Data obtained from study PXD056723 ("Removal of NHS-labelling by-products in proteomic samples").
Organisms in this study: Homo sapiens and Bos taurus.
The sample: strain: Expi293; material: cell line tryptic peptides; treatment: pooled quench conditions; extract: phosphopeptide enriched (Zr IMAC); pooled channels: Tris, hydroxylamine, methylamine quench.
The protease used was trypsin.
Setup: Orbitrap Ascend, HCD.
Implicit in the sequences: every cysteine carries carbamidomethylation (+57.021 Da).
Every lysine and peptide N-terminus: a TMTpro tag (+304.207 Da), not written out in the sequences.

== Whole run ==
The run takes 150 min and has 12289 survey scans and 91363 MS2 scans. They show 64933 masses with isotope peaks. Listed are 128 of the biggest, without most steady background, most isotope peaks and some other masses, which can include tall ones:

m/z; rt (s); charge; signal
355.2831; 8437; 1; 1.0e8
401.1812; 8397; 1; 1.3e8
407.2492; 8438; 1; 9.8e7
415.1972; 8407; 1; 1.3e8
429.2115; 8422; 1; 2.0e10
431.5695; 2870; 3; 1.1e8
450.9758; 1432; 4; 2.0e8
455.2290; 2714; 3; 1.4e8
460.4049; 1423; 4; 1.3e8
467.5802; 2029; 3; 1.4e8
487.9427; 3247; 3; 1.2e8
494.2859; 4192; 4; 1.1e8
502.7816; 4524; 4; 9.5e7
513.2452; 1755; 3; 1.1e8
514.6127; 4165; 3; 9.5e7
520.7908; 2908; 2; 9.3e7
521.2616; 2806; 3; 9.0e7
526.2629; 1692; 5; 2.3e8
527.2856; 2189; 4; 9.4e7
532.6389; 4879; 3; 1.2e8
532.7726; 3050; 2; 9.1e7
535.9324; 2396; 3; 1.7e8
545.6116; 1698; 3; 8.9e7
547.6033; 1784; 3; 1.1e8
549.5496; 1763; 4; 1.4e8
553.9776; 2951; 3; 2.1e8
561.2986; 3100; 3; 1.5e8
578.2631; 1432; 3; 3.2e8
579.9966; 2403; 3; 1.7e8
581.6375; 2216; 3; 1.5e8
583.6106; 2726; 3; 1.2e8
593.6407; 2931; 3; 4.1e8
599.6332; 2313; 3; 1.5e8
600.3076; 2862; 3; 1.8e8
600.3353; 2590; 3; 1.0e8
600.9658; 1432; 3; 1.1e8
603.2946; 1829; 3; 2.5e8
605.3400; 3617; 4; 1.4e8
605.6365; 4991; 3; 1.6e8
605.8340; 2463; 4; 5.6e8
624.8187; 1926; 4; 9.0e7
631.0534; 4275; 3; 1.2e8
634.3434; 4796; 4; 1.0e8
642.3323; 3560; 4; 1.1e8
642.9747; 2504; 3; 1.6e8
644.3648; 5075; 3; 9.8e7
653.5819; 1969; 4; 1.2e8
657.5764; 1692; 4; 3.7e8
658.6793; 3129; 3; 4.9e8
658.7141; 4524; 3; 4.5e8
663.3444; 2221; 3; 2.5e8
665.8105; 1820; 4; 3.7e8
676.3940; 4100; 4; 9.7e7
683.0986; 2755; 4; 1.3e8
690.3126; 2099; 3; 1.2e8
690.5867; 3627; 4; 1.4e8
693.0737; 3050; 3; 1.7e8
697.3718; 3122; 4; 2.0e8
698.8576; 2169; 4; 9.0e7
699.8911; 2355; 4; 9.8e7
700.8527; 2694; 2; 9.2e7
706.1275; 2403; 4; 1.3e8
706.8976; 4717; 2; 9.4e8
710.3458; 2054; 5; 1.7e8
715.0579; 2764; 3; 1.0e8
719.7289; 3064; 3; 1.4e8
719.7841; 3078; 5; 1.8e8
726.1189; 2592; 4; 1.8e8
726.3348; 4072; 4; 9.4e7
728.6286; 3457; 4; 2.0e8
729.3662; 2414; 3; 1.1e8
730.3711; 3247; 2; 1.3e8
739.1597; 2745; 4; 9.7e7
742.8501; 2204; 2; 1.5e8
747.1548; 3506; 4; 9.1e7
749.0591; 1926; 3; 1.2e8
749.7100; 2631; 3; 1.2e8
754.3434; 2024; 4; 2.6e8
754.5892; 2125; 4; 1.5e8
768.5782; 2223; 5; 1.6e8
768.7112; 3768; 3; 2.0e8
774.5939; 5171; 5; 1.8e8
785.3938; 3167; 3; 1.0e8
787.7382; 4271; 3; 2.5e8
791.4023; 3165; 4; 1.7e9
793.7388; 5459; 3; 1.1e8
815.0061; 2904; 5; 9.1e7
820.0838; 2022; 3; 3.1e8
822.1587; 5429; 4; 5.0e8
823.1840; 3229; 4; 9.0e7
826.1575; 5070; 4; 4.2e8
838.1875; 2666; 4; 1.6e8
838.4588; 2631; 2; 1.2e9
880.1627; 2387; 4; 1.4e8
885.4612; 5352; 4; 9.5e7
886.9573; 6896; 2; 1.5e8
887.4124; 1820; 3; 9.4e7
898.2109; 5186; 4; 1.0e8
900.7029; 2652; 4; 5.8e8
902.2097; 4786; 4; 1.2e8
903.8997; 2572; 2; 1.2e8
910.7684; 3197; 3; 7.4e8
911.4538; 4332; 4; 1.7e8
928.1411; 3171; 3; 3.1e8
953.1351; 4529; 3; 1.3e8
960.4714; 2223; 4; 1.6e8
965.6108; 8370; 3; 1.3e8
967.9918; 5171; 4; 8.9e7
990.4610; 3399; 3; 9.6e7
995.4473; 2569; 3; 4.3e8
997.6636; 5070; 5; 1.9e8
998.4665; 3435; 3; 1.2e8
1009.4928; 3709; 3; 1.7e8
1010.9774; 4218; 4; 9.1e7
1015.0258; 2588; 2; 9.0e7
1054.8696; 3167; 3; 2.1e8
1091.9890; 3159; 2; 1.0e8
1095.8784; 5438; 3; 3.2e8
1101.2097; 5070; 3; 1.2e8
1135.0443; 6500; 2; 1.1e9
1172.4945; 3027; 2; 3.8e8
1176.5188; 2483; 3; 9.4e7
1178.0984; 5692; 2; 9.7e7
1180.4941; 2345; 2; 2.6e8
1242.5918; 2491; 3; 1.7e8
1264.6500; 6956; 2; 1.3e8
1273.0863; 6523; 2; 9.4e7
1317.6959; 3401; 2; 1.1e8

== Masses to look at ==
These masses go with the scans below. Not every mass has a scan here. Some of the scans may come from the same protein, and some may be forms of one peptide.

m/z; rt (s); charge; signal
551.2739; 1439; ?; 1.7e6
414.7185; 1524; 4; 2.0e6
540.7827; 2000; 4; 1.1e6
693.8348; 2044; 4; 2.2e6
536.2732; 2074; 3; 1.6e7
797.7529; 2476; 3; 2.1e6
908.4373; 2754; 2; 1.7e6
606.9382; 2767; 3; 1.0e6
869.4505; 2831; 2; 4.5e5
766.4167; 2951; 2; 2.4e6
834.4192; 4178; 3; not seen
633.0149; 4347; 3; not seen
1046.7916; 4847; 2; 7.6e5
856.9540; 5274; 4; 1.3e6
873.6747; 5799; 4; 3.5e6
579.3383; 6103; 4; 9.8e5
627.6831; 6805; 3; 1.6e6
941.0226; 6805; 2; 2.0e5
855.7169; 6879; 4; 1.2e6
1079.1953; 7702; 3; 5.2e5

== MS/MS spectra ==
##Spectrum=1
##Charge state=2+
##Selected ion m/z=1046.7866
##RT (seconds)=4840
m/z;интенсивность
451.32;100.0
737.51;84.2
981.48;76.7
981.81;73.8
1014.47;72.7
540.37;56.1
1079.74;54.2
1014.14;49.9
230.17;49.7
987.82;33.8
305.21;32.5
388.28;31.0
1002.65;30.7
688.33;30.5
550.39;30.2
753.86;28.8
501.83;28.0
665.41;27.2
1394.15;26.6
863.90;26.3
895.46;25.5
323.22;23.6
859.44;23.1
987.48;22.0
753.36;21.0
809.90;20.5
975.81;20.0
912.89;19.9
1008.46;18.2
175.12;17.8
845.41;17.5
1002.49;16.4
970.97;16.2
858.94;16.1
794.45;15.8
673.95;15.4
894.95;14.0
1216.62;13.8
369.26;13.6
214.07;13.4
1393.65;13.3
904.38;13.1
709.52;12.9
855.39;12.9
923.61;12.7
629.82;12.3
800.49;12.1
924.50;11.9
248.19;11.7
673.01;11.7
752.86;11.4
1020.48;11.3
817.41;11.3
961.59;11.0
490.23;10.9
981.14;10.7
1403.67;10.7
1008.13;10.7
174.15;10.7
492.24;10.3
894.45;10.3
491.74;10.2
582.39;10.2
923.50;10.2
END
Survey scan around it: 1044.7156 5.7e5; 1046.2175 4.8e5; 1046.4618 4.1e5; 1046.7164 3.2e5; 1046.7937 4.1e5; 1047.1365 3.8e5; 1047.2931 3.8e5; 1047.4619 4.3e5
Interpreted peaks: none
Proposed sequence: unidentified

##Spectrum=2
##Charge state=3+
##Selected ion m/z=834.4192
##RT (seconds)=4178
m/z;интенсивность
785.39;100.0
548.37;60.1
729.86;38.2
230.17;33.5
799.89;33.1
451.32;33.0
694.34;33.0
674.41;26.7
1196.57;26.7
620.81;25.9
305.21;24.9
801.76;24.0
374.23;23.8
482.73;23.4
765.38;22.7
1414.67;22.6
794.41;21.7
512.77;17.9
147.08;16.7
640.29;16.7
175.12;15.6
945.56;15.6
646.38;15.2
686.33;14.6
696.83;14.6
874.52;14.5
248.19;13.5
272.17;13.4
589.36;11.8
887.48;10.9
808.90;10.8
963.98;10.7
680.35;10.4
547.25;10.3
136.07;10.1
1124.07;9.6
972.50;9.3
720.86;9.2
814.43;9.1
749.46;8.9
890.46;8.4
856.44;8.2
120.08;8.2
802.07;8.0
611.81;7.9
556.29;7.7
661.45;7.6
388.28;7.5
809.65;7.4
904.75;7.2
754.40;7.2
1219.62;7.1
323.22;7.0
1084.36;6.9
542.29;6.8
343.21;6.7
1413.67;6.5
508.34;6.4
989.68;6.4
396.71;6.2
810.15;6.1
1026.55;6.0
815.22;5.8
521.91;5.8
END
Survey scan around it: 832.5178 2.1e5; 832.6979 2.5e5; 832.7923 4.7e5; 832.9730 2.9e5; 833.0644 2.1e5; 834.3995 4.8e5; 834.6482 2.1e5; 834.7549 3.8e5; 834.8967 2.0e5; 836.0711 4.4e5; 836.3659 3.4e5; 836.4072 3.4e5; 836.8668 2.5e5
Interpreted peaks:
451.32	y1 +K
548.37	y2 +P
972.50	y6
589.36	b3 +NGI
646.38	b4 +G
887.48	b7 +PGS
512.77	b8^2 +H
556.29	b9^2 +S
620.81	b10^2 +E
694.34	b11^2 +F
729.86	b12^2 +A
765.38	b13^2 +A
808.90	b14^2 +S
674.41	y4-H3PO4
874.52	y6-H3PO4
945.56	y7-H3PO4
611.81	b10-H2O^2
720.86	b12-H2O^2
799.89	b14-H2O^2
856.44	b15-H2O^2
801.76	precursor-H3PO4^3
120.08	immonium F
305.21	intact tag
Proposed sequence: NGIGPGSHSEFAASIGS[Phospho]PK - 95%

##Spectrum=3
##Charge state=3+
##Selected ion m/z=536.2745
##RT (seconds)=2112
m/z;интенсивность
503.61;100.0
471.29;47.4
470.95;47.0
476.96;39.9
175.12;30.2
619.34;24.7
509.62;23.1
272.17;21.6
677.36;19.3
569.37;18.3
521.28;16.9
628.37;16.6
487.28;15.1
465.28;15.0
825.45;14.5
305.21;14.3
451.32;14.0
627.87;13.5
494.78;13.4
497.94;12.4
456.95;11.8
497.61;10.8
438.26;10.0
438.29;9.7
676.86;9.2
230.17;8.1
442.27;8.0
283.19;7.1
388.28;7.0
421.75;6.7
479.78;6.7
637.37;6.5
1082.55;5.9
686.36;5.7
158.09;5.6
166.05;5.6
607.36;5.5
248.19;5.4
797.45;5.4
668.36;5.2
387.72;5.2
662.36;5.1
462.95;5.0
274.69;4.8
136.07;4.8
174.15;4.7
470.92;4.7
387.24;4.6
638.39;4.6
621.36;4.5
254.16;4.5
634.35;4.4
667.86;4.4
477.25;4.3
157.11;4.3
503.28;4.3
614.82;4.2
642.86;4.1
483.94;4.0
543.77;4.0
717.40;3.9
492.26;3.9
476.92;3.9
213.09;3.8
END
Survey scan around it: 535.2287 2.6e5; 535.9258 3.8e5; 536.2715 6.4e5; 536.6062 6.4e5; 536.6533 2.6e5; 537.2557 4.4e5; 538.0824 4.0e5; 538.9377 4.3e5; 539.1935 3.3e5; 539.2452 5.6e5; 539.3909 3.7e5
Interpreted peaks:
175.12	y1 +R
272.17	y2 +P
543.77	y9^2
521.28	b2 +SE
387.72	b4^2 +PR
157.11	y1-H2O
158.09	y1-NH3
254.16	y2-H2O
494.78	y9-H3PO4^2
503.28	b2-H2O
619.34	b9-H3PO4^2
503.61	precursor-H3PO4^3
305.21	intact tag
Proposed sequence: SEPRPPISS[Phospho]PR - 85%; or SEPRPPIS[Phospho]SPR - 5%
Too few site-determining ions to place the modification firmly.

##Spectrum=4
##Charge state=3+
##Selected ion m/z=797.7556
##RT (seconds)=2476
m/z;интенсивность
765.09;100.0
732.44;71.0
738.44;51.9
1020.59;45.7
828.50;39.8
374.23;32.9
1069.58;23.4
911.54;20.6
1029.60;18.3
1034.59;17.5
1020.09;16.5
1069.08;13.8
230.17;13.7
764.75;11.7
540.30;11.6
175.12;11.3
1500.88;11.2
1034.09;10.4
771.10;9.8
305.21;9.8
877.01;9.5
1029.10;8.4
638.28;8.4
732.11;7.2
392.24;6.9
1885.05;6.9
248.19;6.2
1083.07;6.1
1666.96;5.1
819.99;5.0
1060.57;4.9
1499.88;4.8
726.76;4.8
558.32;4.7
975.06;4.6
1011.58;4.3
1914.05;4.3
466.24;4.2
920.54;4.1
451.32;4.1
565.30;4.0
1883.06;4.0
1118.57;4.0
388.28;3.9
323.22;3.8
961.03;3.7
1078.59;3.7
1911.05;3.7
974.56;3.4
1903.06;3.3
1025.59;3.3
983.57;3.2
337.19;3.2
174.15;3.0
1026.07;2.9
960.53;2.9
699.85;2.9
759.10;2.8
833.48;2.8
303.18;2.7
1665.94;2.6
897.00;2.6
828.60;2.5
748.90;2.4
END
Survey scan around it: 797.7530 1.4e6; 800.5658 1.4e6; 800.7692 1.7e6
Interpreted peaks:
175.12	y1 +R
303.18	y2 +Q
466.24	y3 +Y
565.30	y4 +V
828.50	y8^2
960.53	y10^2 +PS[Phospho]
819.99	y8-NH3^2
911.54	y10-H3PO4^2
638.28	b3-H3PO4
765.09	precursor-H3PO4^3
305.21	intact tag
961.03	y10^2 13C
Proposed sequence: S[Phospho]PS[Phospho]PKKEVYQR - 99%

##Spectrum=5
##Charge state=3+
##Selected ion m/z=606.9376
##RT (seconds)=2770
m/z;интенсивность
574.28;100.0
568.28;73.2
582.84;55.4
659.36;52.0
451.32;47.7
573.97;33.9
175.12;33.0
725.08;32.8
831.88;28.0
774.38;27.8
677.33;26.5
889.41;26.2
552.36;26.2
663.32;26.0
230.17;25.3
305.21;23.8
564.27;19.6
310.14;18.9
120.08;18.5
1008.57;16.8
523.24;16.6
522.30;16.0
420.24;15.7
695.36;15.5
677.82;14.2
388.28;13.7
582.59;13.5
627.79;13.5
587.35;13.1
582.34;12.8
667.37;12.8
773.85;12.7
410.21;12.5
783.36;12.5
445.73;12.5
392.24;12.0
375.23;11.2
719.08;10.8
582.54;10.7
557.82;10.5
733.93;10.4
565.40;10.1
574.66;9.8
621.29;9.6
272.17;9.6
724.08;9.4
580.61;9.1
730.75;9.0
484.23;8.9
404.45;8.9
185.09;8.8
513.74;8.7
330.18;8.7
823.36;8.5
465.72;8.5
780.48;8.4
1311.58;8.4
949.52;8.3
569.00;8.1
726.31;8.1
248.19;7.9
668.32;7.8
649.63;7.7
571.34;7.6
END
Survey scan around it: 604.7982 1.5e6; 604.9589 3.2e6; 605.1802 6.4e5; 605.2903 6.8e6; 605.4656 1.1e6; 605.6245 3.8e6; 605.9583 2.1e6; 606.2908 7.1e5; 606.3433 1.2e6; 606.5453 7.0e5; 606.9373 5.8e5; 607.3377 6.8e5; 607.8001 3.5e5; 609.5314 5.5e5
Interpreted peaks:
175.12	y1 +R
375.23	y3 +LS
522.30	y4 +F
659.36	y5 +H
330.18	y5^2
774.38	y6 +D
889.41	y7 +D
513.74	y8^2 +H
392.24	b1 +S
695.36	b4-H3PO4
773.85	b11-H3PO4^2
574.28	precursor-H3PO4^3
120.08	immonium F
305.21	intact tag
Proposed sequence: SS[Phospho]SFHDDHFLSR - 55%; or SSS[Phospho]FHDDHFLSR - 40%
Too few site-determining ions to place the modification firmly.

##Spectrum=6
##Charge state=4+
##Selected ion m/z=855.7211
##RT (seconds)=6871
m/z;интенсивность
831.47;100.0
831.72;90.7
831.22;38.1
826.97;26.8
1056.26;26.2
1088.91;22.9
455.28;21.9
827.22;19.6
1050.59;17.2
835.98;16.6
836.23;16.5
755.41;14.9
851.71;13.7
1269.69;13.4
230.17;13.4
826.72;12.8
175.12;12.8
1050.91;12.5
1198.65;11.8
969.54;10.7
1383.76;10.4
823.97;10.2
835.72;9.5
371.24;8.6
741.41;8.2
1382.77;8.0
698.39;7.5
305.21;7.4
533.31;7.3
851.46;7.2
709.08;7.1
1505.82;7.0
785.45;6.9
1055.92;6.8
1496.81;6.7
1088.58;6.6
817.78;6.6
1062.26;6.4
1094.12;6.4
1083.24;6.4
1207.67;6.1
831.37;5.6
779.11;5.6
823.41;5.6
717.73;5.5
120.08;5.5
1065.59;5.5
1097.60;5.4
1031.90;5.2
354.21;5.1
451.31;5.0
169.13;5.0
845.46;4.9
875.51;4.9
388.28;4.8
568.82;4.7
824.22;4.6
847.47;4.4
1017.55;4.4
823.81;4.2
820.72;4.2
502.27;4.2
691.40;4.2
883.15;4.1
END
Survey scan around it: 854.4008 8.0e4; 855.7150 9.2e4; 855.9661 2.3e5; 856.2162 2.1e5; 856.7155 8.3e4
Interpreted peaks:
175.12	y1 +R
371.24	y3 +PV
502.27	y4 +M
698.39	y6 +PV
755.41	y7 +G
969.54	y9 +LT
1097.60	y10 +Q
1198.65	y11 +T
1269.69	y12 +A
1382.77	y13 +L
455.28	b3^2 +KGD
717.73	b11^3
741.41	b12^3 +A
817.78	b14^3 +TQ
354.21	y3-NH3
533.31	b5-H3PO4^2
568.82	b6-H3PO4^2
831.22	precursor-H3PO4^4
851.46	precursor-NH3^4
305.21	intact tag
831.47	precursor-H3PO4^4 13C
831.72	precursor-H3PO4^4 13C2
851.71	precursor-NH3^4 13C
1383.76	y13 13C
Proposed sequence: KGDS[Phospho]SAEELKLATQLTGPVMPVR - 50%; or KGDSS[Phospho]AEELKLATQLTGPVMPVR - 45%
Too few site-determining ions to place the modification firmly.

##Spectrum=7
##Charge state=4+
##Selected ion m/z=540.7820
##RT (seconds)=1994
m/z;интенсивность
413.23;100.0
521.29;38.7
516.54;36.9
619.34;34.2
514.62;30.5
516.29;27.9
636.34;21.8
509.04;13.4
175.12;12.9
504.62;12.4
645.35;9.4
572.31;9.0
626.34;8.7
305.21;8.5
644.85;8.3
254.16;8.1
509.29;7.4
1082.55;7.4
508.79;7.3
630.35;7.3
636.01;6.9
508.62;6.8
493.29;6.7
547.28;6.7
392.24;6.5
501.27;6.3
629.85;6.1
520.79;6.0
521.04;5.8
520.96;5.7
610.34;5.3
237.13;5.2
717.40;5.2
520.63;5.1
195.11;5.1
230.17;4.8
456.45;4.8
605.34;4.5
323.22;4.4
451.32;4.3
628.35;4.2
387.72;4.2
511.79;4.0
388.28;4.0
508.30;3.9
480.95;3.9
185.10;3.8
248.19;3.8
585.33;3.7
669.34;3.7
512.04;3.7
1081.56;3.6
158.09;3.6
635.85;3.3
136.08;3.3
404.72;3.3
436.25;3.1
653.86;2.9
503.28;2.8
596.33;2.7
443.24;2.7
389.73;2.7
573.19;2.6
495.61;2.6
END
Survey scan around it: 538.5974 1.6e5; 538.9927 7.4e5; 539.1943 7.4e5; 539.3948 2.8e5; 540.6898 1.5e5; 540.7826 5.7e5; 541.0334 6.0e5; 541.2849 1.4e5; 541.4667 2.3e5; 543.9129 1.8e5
Against scan 3, this peptide measures about 553.30 Da heavier. The peaks in common include that scan's b2, b4^2 and y1.
Interpreted peaks:
175.12	y1 +R
501.27	y4 +PQT
572.31	y5 +A
413.23	y7^2 +PR
547.28	y14^3
392.24	b1 +S
521.29	b2 +E
387.72	b4^2 +PR
436.25	b5^2 +P
158.09	y1-NH3
404.72	y7-NH3^2
596.33	y11-H3PO4^2
644.85	y12-H3PO4^2
503.28	b2-H2O
619.34	b9-H3PO4^2
493.29	a2
516.29	precursor-H3PO4^4
195.11	int PP
254.16	int PR
305.21	intact tag
516.54	precursor-H3PO4^4 13C
645.35	y12-H3PO4^2 13C
Proposed sequence: SEPRPPISS[Phospho]PRAPQTR - 95%

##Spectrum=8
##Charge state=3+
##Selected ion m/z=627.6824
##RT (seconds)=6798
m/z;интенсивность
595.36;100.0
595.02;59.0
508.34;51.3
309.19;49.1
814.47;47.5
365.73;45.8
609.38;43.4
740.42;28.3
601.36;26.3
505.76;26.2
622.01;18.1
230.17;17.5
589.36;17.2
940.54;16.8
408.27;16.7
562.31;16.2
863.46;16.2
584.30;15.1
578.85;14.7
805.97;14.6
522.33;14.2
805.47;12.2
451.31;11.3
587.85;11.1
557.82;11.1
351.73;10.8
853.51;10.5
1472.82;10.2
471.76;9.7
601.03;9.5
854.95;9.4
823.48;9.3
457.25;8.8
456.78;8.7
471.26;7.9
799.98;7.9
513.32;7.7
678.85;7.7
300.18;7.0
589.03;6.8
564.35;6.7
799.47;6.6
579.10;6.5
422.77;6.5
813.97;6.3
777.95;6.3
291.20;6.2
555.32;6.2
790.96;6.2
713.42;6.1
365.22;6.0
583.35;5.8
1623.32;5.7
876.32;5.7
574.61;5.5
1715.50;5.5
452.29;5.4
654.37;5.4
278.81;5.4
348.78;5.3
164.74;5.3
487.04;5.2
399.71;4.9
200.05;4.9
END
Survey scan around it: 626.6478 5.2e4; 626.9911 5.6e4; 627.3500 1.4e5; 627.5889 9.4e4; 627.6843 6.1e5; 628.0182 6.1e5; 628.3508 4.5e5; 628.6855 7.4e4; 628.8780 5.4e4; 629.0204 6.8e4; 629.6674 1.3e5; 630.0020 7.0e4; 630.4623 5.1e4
Interpreted peaks:
451.31	y1 +K
508.34	y2 +G
609.38	y3 +T
740.42	y4 +M
853.51	y5 +L
940.54	y6 +S
471.26	b5^2
309.19	b3-H3PO4^2
365.73	b4-H3PO4^2
505.76	b6-H2O^2
522.33	b7-H3PO4^2
562.31	b7-H2O^2
587.85	b8-H3PO4^2
595.02	precursor-H3PO4^3
622.01	precursor-NH3^3
595.36	precursor-H3PO4^3 13C
Proposed sequence: RSS[Phospho]LLSLMTGK - 85%; or RS[Phospho]SLLSLMTGK - 10%
Too few site-determining ions to place the modification firmly.

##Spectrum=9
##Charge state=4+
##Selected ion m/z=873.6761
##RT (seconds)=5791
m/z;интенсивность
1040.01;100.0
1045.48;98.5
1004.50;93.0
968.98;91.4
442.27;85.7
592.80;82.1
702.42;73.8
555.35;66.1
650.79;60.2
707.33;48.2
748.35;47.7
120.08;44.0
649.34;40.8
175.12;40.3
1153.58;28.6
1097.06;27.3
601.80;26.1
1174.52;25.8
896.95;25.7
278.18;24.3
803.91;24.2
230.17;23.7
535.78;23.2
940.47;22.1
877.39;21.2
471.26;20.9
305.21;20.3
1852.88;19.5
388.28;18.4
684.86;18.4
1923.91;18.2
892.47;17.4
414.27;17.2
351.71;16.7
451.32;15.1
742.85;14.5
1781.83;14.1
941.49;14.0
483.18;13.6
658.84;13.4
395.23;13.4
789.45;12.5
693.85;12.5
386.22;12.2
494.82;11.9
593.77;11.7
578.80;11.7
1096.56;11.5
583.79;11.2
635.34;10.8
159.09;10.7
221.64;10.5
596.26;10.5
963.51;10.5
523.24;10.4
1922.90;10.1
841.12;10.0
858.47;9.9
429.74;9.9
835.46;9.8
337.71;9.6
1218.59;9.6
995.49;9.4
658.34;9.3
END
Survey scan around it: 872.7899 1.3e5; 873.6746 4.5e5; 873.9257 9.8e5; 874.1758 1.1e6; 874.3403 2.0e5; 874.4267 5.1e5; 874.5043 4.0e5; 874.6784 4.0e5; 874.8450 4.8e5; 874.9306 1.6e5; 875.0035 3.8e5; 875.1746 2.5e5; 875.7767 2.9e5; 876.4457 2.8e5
Interpreted peaks:
175.12	y1 +R
748.35	y8
877.39	y9 +E
1045.48	y11 +PA
523.24	y11^2
1174.52	y12 +E
803.91	y13^2 +K
896.95	y14^2 +W
940.47	y15^2 +S
968.98	y16^2 +G
1004.50	y17^2 +A
1040.01	y18^2 +A
1096.56	y19^2 +L
1153.58	y20^2 +N
442.27	b1 +H
221.64	b1^2
555.35	b2 +L
278.18	b2^2
702.42	b3 +F
351.71	b3^2
789.45	b4 +S
395.23	b4^2
593.77	b7^2 +S[Phospho]TE
650.79	b8^2 +N
707.33	b9^2 +L
742.85	b10^2 +A
995.49	y17-H2O^2
386.22	b4-H2O^2
858.47	b5-H3PO4
429.74	b5-H3PO4^2
601.80	b8-H3PO4^2
658.34	b9-H3PO4^2
414.27	a1
120.08	immonium F
159.09	immonium W
305.21	intact tag
658.84	b9-H3PO4^2 13C
1097.06	y19^2 13C
Proposed sequence: HLFSS[Phospho]TENLAAGSWKEPAEGGGLSSDR - 90%

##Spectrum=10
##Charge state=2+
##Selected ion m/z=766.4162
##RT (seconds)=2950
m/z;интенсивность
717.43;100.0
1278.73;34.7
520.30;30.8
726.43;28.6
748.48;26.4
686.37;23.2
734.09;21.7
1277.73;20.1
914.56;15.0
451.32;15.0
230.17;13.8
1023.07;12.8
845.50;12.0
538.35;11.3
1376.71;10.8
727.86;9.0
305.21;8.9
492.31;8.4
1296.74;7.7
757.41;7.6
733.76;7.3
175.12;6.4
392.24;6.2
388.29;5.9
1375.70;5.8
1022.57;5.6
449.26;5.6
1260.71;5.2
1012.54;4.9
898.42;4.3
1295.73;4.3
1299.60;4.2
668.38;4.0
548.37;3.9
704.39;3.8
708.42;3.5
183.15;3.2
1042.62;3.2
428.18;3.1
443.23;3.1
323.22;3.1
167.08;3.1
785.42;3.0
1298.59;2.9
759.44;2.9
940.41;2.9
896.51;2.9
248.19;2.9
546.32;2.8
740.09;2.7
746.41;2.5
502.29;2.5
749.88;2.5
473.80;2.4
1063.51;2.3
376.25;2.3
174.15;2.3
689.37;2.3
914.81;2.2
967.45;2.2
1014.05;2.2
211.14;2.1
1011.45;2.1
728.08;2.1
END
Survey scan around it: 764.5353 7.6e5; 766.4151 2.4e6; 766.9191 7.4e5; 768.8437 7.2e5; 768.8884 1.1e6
Interpreted peaks:
451.32	y1 +K
538.35	y2 +S
748.48	y4 +PL
1012.54	y6 +PS[Phospho]
392.24	b1 +S
449.26	b2 +G
520.30	b3 +A
914.56	y6-H3PO4
1042.62	y8-H3PO4
502.29	b3-H2O
686.37	b5-H3PO4
896.51	b7-H3PO4
1063.51	b8-H2O
492.31	a3
717.43	precursor-H3PO4^2
757.41	precursor-H2O^2
183.15	int PL-CO
211.14	int PL
305.21	intact tag
Proposed sequence: SGAPS[Phospho]PLSK - 99%

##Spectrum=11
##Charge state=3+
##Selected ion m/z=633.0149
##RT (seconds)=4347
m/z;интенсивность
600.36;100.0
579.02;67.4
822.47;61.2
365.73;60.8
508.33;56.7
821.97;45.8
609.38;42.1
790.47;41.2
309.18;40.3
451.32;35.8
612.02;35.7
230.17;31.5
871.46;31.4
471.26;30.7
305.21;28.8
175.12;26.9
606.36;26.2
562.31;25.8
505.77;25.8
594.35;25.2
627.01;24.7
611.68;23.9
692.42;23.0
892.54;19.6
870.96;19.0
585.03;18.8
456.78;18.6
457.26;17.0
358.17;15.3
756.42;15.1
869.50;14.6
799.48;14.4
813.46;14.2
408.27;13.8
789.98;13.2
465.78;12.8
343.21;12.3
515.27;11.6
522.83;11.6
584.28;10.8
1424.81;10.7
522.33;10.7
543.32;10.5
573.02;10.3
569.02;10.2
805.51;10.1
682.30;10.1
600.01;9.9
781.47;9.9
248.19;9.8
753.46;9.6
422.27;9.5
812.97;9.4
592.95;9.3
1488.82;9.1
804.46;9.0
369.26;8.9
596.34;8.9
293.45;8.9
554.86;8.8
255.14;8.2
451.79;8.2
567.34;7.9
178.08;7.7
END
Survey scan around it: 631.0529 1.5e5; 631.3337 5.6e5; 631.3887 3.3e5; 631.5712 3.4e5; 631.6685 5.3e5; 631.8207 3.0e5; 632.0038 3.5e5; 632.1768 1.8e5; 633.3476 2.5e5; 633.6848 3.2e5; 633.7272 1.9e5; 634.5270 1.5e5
Compared with scan 8, the neutral mass is about 16.00 Da heavier. Shared peaks include that scan's b5^2, y1, y2 and y3. Shifted by that mass: scan 8's y4 to 756.42, y5 to 869.50.
Interpreted peaks:
451.32	y1 +K
508.33	y2 +G
609.38	y3 +T
756.42	y4 +M[Oxidation]
869.50	y5 +L
358.17	b3^2 +RSS[Phospho]
471.26	b5^2 +LL
692.42	y4-CH4SO
805.51	y5-CH4SO
892.54	y6-CH4SO
309.18	b3-H3PO4^2
365.73	b4-H3PO4^2
422.27	b5-H3PO4^2
465.78	b6-H3PO4^2
505.77	b6-H2O^2
522.33	b7-H3PO4^2
562.31	b7-H2O^2
600.36	precursor-H3PO4^3
611.68	precursor-CH4SO^3
627.01	precursor-H2O^3
305.21	intact tag
522.83	b7-H3PO4^2 13C
612.02	precursor-CH4SO^3 13C
Proposed sequence: RSS[Phospho]LLSLM[Oxidation]TGK - 80%; or RS[Phospho]SLLSLM[Oxidation]TGK - 20%
Too few site-determining ions to place the modification firmly.

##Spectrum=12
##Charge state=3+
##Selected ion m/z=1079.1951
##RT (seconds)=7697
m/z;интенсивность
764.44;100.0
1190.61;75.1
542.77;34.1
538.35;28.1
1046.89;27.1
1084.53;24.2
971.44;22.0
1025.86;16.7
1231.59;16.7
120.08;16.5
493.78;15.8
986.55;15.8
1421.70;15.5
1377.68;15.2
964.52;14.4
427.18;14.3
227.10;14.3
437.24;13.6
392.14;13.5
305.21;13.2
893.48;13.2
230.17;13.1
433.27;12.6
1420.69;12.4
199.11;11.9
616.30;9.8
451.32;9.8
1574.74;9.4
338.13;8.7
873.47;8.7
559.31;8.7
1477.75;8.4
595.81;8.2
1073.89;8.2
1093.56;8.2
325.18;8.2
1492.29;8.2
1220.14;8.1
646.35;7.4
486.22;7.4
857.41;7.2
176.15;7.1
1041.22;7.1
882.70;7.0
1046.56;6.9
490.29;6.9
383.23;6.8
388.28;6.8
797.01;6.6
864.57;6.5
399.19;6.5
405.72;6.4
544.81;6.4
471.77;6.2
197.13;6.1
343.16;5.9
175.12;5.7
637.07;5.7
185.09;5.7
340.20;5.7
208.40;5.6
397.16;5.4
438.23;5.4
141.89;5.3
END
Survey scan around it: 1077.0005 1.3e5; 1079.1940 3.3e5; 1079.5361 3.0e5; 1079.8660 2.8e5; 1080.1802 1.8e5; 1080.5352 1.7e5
Interpreted peaks:
451.32	y1 +K
538.35	y2 +S
764.44	y4 +PE
893.48	y5 +E
964.52	y6 +A
1093.56	y7 +E
1190.61	y8 +P
595.81	y8^2
1420.69	y10 +TE
433.27	b1 +Q
490.29	b2 +G
857.41	b5 +S[Phospho]SL
971.44	b6 +N
1084.53	b7 +L
1231.59	b8 +F
1574.74	b11 +EDV
438.23	y5-H2O^2
559.31	b3-H3PO4
646.35	b4-H3PO4
873.47	b6-H3PO4
986.55	b7-H3PO4
1377.68	b10-H3PO4
199.11	int EP-CO
227.10	int EP
343.16	int DVQ
392.14	int FED
427.18	int EPEA
120.08	immonium F
305.21	intact tag
1421.70	y10 13C
Proposed sequence: QGS[Phospho]SLNLFEDVQITEPEAEPESK - 80%; or QGSS[Phospho]LNLFEDVQITEPEAEPESK - 20%
Too few site-determining ions to place the modification firmly.

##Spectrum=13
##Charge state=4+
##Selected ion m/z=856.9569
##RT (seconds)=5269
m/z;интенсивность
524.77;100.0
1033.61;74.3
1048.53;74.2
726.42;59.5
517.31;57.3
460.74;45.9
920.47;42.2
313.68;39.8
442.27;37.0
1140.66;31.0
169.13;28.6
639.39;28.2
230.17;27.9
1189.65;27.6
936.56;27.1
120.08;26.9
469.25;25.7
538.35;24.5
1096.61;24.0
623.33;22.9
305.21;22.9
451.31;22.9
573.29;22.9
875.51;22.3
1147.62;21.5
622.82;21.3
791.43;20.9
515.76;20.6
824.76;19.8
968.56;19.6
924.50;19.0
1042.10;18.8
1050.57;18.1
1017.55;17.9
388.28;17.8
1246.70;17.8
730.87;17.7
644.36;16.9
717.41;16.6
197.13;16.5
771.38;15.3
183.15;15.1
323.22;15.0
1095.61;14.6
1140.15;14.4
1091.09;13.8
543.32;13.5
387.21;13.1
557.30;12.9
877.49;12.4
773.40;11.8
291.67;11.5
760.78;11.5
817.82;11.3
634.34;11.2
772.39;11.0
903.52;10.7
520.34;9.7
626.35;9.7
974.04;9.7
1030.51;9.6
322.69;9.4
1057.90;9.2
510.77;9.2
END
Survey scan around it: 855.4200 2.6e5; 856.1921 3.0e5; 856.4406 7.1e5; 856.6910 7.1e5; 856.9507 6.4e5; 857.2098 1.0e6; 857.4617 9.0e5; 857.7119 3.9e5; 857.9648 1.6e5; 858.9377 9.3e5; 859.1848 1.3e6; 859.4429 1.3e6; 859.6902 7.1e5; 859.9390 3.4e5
Interpreted peaks:
451.31	y1 +K
538.35	y2 +S
639.39	y3 +T
726.42	y4 +S
936.56	y6 +PI
1033.61	y7 +P
517.31	y7^2
924.50	y11^2
974.04	y12^2 +V
1017.55	y13^2 +S
1091.09	y14^2 +F
442.27	b1 +H
543.32	b2 +T
644.36	b3 +T
322.69	b3^2
791.43	b4 +F
920.47	b5 +E
460.74	b5^2
1048.53	b6 +Q
524.77	b6^2
573.29	b7^2 +P
622.82	b8^2 +V
520.34	y2-H2O
875.51	y11-H3PO4^2
968.56	y13-H3PO4^2
1042.10	y14-H3PO4^2
1140.15	y16-H3PO4^2
626.35	b3-H2O
313.68	b3-H2O^2
387.21	b4-H2O^2
1030.51	b6-H2O
515.76	b6-H2O^2
730.87	b10-H2O^2
1147.62	b15-H3PO4^2
169.13	int PV-CO
197.13	int PV
120.08	immonium F
305.21	intact tag
623.33	b8^2 13C
1140.66	y16-H3PO4^2 13C
Proposed sequence: HTTFEQPVFSVSKQS[Phospho]PPISTSK - 75%; or HTTFEQPVFSVS[Phospho]KQSPPISTSK - 20%
Too few site-determining ions to place the modification firmly.

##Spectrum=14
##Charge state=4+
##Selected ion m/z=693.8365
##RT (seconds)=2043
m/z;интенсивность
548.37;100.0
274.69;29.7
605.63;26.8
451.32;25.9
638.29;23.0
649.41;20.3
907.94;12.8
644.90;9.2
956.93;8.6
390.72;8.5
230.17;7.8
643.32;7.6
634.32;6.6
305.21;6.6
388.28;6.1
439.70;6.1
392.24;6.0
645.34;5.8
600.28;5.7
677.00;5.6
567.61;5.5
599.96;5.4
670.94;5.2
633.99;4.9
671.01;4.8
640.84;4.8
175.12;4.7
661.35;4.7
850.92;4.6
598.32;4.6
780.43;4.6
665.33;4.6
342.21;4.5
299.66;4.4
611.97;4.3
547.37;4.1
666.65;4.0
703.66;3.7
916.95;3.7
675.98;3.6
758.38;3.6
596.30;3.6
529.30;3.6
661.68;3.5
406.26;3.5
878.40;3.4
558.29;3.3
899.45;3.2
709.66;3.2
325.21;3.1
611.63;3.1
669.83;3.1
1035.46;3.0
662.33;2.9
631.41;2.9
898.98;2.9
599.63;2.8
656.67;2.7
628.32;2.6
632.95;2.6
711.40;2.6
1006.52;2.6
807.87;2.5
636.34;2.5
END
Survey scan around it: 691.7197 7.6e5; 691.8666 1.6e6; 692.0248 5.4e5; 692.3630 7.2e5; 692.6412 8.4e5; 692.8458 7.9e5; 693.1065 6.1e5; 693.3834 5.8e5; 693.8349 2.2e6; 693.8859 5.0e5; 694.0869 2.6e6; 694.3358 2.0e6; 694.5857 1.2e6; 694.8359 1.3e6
Interpreted peaks:
451.32	y1 +K
548.37	y2 +P
274.69	y2^2
649.41	y3 +T
325.21	y3^2
898.98	y13^2
392.24	b1 +S
529.30	b2 +H
670.94	b14^3
631.41	y3-H2O
598.32	b3-H3PO4
299.66	b3-H3PO4^2
711.40	b4-H3PO4
878.40	b5-H3PO4
439.70	b5-H3PO4^2
956.93	b14-H3PO4^2
305.21	intact tag
Proposed sequence: SHS[Phospho]LS[Phospho]PTHREDGQNITPK - 98%

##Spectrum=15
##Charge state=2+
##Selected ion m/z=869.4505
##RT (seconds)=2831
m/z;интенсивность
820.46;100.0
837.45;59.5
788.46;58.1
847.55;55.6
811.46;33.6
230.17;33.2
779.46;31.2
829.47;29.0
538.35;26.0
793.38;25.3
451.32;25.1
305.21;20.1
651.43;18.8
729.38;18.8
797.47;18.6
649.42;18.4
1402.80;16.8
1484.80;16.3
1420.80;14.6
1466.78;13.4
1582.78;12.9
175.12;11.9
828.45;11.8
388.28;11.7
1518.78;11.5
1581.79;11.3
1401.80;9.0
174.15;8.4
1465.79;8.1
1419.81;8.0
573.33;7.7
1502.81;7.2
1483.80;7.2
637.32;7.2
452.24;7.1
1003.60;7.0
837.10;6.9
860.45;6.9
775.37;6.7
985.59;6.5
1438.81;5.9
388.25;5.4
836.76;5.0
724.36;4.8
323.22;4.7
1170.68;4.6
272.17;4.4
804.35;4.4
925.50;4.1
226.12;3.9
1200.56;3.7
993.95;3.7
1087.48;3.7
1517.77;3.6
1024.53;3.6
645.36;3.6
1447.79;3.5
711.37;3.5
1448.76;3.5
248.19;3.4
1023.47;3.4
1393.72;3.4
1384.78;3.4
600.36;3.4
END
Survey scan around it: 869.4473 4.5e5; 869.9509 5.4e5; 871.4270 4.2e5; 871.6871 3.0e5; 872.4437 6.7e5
Interpreted peaks:
451.32	y1 +K
538.35	y2 +S
651.43	y3 +L
847.55	y5 +PV
452.24	b1 +M[Oxidation]
637.32	b3 +AN
724.36	b4 +S
1087.48	b7 +S[Phospho]PV
1200.56	b8 +L
1003.60	y7-H3PO4
573.33	b3-CH4SO
793.38	b5-H3PO4
1023.47	b7-CH4SO
820.46	precursor-H3PO4^2
837.45	precursor-CH4SO^2
860.45	precursor-H2O^2
305.21	intact tag
Proposed sequence: M[Oxidation]ANSS[Phospho]PVLSK - 99%

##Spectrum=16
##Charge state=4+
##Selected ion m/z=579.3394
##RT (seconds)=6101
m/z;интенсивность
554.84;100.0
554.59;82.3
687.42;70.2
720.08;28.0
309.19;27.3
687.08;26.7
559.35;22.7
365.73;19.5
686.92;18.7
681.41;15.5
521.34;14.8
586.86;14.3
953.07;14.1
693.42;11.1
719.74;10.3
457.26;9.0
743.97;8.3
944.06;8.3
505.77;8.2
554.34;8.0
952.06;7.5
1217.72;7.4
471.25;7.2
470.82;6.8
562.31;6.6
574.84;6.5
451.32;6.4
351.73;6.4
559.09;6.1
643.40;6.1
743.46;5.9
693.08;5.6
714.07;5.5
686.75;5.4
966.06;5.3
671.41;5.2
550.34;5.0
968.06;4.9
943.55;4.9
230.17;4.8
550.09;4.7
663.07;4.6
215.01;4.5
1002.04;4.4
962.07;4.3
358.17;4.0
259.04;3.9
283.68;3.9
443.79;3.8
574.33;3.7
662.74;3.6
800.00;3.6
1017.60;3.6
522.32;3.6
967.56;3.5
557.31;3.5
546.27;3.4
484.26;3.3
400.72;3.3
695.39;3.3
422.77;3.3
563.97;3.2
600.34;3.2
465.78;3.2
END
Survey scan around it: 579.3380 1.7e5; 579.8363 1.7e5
Interpreted peaks:
451.32	y1 +K
470.82	y3^2 +GK
521.34	y4^2 +T
586.86	y5^2 +M
643.40	y6^2 +L
686.92	y7^2 +S
743.46	y8^2 +L
800.00	y9^2 +L
358.17	b3^2 +RSS[Phospho]
471.25	b5^2 +LL
309.19	b3-H3PO4^2
365.73	b4-H3PO4^2
465.78	b6-H3PO4^2
505.77	b6-H2O^2
522.32	b7-H3PO4^2
562.31	b7-H2O^2
554.59	precursor-H3PO4^4
574.84	precursor-NH3^4
554.84	precursor-H3PO4^4 13C
687.42	y7^2 13C
743.97	y8^2 13C
Proposed sequence: RSS[Phospho]LLSLMTGKK via the M+1 peak - 70%; or RS[Phospho]SLLSLMTGKK via the M+1 peak - 25%
Too few site-determining ions to place the modification firmly.

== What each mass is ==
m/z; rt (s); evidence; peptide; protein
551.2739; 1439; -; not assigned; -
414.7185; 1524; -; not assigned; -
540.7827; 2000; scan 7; SEPRPPISS[Phospho]PRAPQTR; RAB11FIP1
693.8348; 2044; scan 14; SHS[Phospho]LS[Phospho]PTHREDGQNITPK; CEP112
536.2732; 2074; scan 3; SEPRPPISS[Phospho]PR (site uncertain); RAB11FIP1
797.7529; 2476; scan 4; S[Phospho]PS[Phospho]PKKEVYQR; CWC25
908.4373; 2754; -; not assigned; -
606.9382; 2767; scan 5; SS[Phospho]SFHDDHFLSR (site uncertain); CEP112
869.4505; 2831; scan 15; M[Oxidation]ANSS[Phospho]PVLSK; CWC25
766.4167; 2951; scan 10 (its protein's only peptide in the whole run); SGAPS[Phospho]PLSK; SNAP91 (rests on one peptide)
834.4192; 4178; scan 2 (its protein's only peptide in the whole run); NGIGPGSHSEFAASIGS[Phospho]PK; BICC1 (rests on one peptide)
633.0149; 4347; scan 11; RSS[Phospho]LLSLM[Oxidation]TGK (site uncertain); RAB11FIP1
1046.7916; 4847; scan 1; not assigned; -
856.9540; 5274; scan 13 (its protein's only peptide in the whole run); HTTFEQPVFSVSKQS[Phospho]PPISTSK (site uncertain); TTK (rests on one peptide)
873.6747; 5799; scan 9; HLFSS[Phospho]TENLAAGSWKEPAEGGGLSSDR; RAB11FIP1
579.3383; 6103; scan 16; RSS[Phospho]LLSLMTGKK via the M+1 peak (site uncertain); RAB11FIP1
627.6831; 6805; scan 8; RSS[Phospho]LLSLMTGK (site uncertain); RAB11FIP1
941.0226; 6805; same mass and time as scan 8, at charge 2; RSS[Phospho]LLSLMTGK (site uncertain); RAB11FIP1
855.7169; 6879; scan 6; KGDS[Phospho]SAEELKLATQLTGPVMPVR (site uncertain); RPL13
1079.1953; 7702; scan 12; QGS[Phospho]SLNLFEDVQITEPEAEPESK (site uncertain); RAB11FIP1

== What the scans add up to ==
- Scans 3, 7, 8, 9, 11, 12 and 16: 6 peptides of Rab11 family-interacting protein 1 (RAB11FIP1, Q6WKZ4). These scans cover residues 353-379, 433-444 and 498-536 of its 1283 residues.
- Scans 4 and 15: 2 peptides of Pre-mRNA-splicing factor CWC25 homolog (CWC25, Q9NXE8). These scans cover residues 214-223 and 316-326 of its 425 residues.
- Scans 5 and 14: 2 peptides of Centrosomal protein of 112 kDa (CEP112, Q8N8E3). These scans cover residues 169-186 and 240-251 of its 955 residues.